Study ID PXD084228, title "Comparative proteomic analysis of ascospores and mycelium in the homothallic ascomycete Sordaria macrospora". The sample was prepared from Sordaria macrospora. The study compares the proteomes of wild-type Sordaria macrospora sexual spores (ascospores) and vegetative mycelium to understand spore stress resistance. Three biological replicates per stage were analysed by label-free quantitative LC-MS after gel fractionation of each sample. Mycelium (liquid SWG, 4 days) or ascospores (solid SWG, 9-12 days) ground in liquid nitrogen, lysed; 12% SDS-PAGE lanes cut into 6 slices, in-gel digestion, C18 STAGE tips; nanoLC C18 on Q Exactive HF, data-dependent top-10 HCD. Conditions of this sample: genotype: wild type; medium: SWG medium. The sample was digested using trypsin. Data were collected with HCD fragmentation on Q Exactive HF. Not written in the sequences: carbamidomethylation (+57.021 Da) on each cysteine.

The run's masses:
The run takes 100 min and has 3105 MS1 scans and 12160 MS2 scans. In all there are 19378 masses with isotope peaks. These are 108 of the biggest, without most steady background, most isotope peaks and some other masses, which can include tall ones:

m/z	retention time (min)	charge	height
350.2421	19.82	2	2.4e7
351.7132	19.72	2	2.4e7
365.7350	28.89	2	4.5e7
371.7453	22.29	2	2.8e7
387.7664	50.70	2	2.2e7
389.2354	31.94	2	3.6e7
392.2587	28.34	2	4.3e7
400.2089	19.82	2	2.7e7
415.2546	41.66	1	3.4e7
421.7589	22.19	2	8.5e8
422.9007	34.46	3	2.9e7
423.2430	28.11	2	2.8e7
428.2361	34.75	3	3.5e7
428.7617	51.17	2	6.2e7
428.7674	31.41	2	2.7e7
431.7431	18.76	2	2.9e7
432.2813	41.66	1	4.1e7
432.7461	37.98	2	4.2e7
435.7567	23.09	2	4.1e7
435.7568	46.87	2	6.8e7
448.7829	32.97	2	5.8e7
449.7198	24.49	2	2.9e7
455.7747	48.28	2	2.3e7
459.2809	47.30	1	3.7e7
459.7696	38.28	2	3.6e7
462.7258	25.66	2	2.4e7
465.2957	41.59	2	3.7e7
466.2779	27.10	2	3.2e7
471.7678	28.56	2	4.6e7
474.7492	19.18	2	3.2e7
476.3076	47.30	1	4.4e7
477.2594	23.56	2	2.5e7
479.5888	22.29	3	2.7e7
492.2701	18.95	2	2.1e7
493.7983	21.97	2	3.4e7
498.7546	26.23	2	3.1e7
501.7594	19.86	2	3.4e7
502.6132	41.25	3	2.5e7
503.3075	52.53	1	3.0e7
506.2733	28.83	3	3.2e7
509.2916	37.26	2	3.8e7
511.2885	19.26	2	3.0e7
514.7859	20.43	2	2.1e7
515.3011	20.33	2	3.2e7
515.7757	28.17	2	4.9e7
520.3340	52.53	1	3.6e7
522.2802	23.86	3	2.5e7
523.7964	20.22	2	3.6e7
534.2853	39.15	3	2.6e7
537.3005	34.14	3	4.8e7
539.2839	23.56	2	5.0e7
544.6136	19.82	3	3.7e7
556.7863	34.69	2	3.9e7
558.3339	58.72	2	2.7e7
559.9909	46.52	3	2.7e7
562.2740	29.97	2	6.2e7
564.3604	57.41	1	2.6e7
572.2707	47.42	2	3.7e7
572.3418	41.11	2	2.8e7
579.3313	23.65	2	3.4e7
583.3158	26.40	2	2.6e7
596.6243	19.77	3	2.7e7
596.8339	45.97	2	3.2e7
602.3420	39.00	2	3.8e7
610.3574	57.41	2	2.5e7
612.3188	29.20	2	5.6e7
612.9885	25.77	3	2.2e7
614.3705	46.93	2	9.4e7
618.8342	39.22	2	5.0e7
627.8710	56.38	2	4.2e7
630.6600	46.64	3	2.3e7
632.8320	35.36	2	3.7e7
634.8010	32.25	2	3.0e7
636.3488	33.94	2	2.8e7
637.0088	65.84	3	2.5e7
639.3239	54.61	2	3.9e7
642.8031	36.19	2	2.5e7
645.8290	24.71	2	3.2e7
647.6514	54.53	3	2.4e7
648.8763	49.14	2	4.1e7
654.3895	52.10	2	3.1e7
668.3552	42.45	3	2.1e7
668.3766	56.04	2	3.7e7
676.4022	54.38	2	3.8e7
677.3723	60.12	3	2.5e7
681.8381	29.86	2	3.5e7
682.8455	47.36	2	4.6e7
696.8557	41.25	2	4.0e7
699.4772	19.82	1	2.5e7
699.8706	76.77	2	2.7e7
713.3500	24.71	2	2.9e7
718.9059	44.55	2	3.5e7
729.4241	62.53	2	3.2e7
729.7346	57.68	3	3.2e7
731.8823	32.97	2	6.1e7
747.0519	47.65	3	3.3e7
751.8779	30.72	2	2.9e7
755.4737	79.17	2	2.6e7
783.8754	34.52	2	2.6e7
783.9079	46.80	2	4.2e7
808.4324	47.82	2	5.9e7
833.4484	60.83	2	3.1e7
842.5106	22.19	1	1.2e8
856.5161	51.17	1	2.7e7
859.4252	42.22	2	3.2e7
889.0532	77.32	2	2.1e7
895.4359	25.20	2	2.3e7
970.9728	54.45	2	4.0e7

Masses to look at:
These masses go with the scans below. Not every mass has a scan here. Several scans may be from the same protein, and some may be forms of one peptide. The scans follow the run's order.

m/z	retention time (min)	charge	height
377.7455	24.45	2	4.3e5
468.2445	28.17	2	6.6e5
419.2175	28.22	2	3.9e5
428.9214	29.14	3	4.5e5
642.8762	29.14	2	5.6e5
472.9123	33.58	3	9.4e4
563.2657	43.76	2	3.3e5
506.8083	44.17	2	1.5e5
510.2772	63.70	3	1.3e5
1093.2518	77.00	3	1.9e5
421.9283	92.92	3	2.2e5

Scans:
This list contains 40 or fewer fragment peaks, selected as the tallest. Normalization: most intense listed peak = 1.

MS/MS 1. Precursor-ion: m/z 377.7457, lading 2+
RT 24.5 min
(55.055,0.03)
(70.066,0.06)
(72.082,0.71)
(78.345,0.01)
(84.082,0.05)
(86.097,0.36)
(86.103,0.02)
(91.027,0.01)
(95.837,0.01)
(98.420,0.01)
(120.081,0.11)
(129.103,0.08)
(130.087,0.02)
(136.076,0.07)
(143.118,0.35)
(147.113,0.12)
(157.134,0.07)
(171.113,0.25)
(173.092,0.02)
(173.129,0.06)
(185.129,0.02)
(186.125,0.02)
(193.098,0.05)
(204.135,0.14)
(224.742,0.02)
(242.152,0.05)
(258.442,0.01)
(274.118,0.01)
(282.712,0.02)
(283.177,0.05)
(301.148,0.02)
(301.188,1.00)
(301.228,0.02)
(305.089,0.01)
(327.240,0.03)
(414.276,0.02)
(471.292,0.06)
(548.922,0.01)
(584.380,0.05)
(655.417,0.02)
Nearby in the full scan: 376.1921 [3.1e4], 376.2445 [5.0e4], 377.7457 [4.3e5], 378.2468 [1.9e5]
Labelled peaks: [(147.113, "y1"), (204.135, "y2"), (301.188, "y3"), (414.276, "y4"), (471.292, "y5"), (584.380, "y6"), (655.417, "y7"), (171.113, "b2"), (129.103, "y1-H2O"), (130.087, "y1-NH3"), (186.125, "y2-H2O"), (283.177, "y3-H2O"), (143.118, "a2"), (157.134, "internal AL-CO"), (185.129, "internal AL"), (242.152, "internal ALG"), (70.066, "P immonium"), (72.082, "V immonium"), (84.082, "K-NH3 immonium"), (86.097, "L/I immonium")]
Candidate: VALGIPGK [99%]

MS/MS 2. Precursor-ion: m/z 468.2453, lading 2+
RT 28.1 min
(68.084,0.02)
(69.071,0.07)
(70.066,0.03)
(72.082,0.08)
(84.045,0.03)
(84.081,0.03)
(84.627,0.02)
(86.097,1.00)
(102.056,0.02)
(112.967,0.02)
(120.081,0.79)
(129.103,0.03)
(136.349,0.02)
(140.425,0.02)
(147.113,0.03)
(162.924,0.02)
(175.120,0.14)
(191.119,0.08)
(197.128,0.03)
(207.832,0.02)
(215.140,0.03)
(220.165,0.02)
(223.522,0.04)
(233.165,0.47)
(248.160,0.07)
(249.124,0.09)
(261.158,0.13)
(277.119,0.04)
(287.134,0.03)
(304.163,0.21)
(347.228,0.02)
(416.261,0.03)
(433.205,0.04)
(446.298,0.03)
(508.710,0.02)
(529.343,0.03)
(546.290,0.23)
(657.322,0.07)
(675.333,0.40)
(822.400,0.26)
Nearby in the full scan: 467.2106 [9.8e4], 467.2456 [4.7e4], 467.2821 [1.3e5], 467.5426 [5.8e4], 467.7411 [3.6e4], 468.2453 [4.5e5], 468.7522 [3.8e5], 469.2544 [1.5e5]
Labelled peaks: [(175.120, "y1"), (304.163, "y2"), (433.205, "y3"), (546.290, "y4"), (675.333, "y5"), (822.400, "y6"), (261.158, "b2"), (287.134, "y2-NH3"), (657.322, "y5-H2O"), (233.165, "a2"), (249.124, "internal FE-CO"), (277.119, "internal FE"), (84.045, "E-H2O immonium"), (86.097, "L/I immonium"), (102.056, "E immonium"), (120.081, "F immonium")]
Candidate: IFEIEER [99%]

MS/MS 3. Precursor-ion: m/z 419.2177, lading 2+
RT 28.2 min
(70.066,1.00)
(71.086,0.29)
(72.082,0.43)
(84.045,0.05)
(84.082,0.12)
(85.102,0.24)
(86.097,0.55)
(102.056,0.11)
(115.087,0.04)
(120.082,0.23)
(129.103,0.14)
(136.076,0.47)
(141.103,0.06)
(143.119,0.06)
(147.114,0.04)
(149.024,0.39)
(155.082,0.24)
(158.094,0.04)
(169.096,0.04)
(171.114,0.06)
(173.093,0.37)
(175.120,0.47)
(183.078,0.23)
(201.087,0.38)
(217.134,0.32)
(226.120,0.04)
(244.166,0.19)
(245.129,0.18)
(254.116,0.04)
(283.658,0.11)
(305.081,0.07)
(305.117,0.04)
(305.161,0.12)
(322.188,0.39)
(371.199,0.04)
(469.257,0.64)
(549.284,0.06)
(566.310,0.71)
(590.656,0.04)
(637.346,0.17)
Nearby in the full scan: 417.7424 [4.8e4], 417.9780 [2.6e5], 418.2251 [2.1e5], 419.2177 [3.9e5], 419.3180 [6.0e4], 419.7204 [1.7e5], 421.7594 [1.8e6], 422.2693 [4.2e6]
Labelled peaks: [(175.120, "y1"), (322.188, "y2"), (469.257, "y3"), (566.310, "y4"), (283.658, "y4++"), (637.346, "y5"), (201.087, "b2"), (158.094, "y1-NH3"), (305.161, "y2-NH3"), (549.284, "y4-NH3"), (183.078, "b2-H2O"), (254.116, "b3-H2O"), (102.056, "a1"), (173.093, "a2"), (141.103, "internal AP-CO"), (169.096, "internal AP"), (217.134, "internal PF-CO"), (245.129, "internal PF"), (70.066, "P immonium"), (84.045, "E-H2O immonium"), (120.082, "F immonium")]
Candidate: EAAPFFR [99%]

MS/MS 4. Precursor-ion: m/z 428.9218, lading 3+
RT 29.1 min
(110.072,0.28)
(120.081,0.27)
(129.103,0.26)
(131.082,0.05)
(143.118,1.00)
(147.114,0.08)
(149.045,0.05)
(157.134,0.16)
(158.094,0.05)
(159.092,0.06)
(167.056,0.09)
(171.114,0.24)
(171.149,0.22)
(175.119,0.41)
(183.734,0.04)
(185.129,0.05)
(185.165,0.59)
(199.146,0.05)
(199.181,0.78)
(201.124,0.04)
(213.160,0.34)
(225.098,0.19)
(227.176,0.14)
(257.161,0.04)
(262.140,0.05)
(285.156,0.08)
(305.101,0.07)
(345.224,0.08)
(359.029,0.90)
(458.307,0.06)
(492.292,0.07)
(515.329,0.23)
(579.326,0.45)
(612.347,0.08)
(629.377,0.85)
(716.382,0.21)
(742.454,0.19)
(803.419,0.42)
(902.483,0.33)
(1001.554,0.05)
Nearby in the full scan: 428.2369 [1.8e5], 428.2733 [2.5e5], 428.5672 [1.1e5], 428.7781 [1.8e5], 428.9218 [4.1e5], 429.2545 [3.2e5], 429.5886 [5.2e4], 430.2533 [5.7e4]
Labelled peaks: [(175.119, "y1"), (492.292, "y4"), (579.326, "y5"), (716.382, "y6"), (803.419, "y7"), (902.483, "y8"), (1001.554, "y9"), (171.114, "b2"), (158.094, "y1-NH3"), (143.118, "a2"), (110.072, "H immonium"), (120.081, "F immonium")]
Candidate: AVIVVSHSGFLR [99%]

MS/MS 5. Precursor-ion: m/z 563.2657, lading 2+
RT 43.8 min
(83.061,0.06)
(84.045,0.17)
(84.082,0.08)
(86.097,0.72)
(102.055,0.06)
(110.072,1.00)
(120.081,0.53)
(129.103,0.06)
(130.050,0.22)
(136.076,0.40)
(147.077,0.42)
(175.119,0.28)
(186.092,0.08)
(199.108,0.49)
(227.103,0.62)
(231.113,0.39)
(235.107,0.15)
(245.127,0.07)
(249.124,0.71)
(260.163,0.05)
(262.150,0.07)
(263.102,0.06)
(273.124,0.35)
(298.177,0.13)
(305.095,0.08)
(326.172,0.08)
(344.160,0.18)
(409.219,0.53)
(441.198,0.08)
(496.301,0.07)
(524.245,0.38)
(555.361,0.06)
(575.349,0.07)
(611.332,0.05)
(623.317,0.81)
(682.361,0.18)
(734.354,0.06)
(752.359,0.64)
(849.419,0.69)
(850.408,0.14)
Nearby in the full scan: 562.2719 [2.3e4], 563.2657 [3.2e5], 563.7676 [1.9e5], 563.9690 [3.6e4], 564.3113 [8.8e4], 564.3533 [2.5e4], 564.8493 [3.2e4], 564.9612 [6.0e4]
Labelled peaks: [(175.119, "y1"), (262.150, "y2"), (409.219, "y3"), (524.245, "y4"), (623.317, "y5"), (752.359, "y6"), (849.419, "y7"), (245.127, "y2-NH3"), (734.354, "y6-H2O"), (102.055, "a1"), (249.124, "a2"), (199.108, "internal PE-CO"), (227.103, "internal PE"), (235.107, "internal FS"), (263.102, "internal DF"), (326.172, "internal PEV"), (441.198, "internal PEVD"), (84.045, "E-H2O immonium"), (120.081, "F immonium")]
Candidate: EFPEVDFSR [99%]

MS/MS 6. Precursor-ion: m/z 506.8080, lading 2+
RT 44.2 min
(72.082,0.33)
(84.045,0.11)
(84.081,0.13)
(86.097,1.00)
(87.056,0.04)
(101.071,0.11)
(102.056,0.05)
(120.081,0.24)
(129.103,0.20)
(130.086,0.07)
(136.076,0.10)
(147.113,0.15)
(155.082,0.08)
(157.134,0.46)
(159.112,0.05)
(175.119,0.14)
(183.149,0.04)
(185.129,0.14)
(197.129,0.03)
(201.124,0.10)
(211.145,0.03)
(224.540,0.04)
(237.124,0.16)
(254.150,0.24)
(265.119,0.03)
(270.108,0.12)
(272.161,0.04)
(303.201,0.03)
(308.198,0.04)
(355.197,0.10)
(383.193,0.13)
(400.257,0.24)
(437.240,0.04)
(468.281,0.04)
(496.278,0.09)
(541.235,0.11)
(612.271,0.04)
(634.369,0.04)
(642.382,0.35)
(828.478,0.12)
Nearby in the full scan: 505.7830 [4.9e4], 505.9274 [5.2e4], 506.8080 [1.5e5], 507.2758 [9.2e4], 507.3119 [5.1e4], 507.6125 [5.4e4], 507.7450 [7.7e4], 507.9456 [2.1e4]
Labelled peaks: [(147.113, "y1"), (642.382, "y6"), (828.478, "y8"), (185.129, "b2"), (272.161, "b3"), (468.281, "b5"), (129.103, "y1-H2O"), (130.086, "y1-NH3"), (254.150, "b3-H2O"), (157.134, "a2"), (155.082, "internal PG"), (197.129, "internal VP"), (201.124, "internal IS"), (270.108, "internal PGD"), (383.193, "internal PGDL"), (496.278, "internal PGDLL"), (72.082, "V immonium"), (84.081, "K-NH3 immonium"), (86.097, "L/I immonium")]
Candidate: AISVPGDLLK [99%]

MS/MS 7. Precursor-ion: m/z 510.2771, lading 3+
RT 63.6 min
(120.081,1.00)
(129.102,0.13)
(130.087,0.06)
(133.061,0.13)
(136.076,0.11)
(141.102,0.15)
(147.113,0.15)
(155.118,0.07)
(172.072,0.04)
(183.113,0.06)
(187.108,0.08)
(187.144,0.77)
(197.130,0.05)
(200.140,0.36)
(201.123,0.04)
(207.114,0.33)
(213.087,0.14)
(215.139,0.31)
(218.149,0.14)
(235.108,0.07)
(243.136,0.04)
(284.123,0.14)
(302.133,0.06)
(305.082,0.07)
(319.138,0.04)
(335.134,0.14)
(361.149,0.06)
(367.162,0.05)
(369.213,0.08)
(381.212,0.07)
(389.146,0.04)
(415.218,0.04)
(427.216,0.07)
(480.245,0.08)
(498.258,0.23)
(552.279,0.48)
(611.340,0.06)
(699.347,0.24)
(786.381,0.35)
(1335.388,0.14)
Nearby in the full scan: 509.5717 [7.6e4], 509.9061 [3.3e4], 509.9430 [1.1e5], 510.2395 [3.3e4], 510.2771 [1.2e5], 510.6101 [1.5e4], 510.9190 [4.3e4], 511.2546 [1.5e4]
Labelled peaks: [(147.113, "y1"), (218.149, "y2"), (381.212, "y3"), (552.279, "y5"), (699.347, "y6"), (786.381, "y7"), (215.139, "b2"), (129.102, "y1-H2O"), (130.087, "y1-NH3"), (200.140, "y2-H2O"), (201.123, "y2-NH3"), (197.130, "b2-H2O"), (427.216, "b4-H2O"), (498.258, "b5-H2O"), (611.340, "b6-H2O"), (187.144, "a2"), (172.072, "internal GN"), (207.114, "internal SF-CO"), (235.108, "internal SF"), (243.136, "internal IE"), (284.123, "internal ETA-H2O"), (302.133, "internal ETA"), (319.138, "internal FGN"), (335.134, "internal GNY"), (415.218, "internal IETA"), (120.081, "F immonium"), (136.076, "Y immonium")]
Candidate: TIETALLSFGNYAK at M+1 [99%]

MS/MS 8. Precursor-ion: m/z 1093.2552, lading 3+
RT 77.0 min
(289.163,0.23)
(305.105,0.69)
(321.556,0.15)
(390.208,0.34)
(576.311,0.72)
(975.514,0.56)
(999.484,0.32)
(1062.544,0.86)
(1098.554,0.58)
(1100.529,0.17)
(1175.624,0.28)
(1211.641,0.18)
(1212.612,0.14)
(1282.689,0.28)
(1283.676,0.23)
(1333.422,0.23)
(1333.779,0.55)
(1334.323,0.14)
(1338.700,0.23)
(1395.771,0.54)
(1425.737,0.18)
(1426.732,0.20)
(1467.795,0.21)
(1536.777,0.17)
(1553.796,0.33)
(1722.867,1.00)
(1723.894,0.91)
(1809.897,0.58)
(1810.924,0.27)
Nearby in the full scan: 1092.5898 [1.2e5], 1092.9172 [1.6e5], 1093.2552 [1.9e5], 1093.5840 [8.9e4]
Labelled peaks: [(289.163, "y3"), (390.208, "y4"), (576.311, "y6"), (975.514, "y10"), (1062.544, "y11"), (1175.624, "y12"), (1338.700, "y13"), (1425.737, "y14"), (999.484, "b11"), (1098.554, "b12"), (1211.641, "b13"), (1282.689, "b14"), (1395.771, "b15"), (1536.777, "b17-NH3"), (1426.732, "y14 iso1")]
Candidate: RPGSATEAASAVLAIASPLSSYISGQTISVTGGR at M+2 [90%]

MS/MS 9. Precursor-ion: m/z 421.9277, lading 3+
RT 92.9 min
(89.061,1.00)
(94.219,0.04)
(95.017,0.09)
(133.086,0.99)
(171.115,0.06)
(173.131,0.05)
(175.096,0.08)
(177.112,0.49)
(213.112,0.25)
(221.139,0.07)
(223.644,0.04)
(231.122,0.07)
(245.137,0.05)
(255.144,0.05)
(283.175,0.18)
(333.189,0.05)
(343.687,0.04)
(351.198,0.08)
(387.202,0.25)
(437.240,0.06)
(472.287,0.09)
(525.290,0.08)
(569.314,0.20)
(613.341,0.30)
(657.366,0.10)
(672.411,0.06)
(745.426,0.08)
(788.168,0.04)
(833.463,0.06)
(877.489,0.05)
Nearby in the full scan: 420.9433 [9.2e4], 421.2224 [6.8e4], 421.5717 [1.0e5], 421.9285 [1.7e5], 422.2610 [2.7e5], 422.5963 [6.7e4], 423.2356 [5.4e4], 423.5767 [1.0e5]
Labelled peaks: -
Candidate: unidentified

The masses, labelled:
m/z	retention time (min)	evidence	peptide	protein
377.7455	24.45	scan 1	VALGIPGK	3-oxoacyl-[acyl-carrier-protein] reductase (A0A8S8ZXY4)
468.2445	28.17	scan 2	IFEIEER	Phosphoglycerate mutase family protein (A0A8S8ZLF3)
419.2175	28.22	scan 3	EAAPFFR	3-oxoacyl-[acyl-carrier-protein] reductase (A0A8S8ZXY4)
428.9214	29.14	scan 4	AVIVVSHSGFLR	Phosphoglycerate mutase family protein (A0A8S8ZLF3)
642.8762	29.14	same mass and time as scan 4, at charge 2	AVIVVSHSGFLR	Phosphoglycerate mutase family protein (A0A8S8ZLF3)
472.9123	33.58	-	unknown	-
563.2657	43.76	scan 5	EFPEVDFSR	Phosphoglycerate mutase family protein (A0A8S8ZLF3)
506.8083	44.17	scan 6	AISVPGDLLK	3-oxoacyl-[acyl-carrier-protein] reductase (A0A8S8ZXY4)
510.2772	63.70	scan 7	TIETALLSFGNYAK at M+1	Phosphoglycerate mutase family protein (A0A8S8ZLF3)
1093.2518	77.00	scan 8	RPGSATEAASAVLAIASPLSSYISGQTISVTGGR at M+2	3-oxoacyl-[acyl-carrier-protein] reductase (A0A8S8ZXY4)
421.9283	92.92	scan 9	unknown	-

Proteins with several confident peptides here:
- Scans 1, 3, 6 and 8: 4 peptides of 3-oxoacyl-[acyl-carrier-protein] reductase (SMACR_08576, A0A8S8ZXY4). These scans cover residues 72-81, 140-146, 228-235 and 254-287 of its 289 residues.
- Scans 2, 4, 5 and 7: 4 peptides of Phosphoglycerate mutase family protein (SMACR_08675, A0A8S8ZLF3). These scans cover residues 51-64, 96-104, 153-164 and 179-185 of its 232 residues.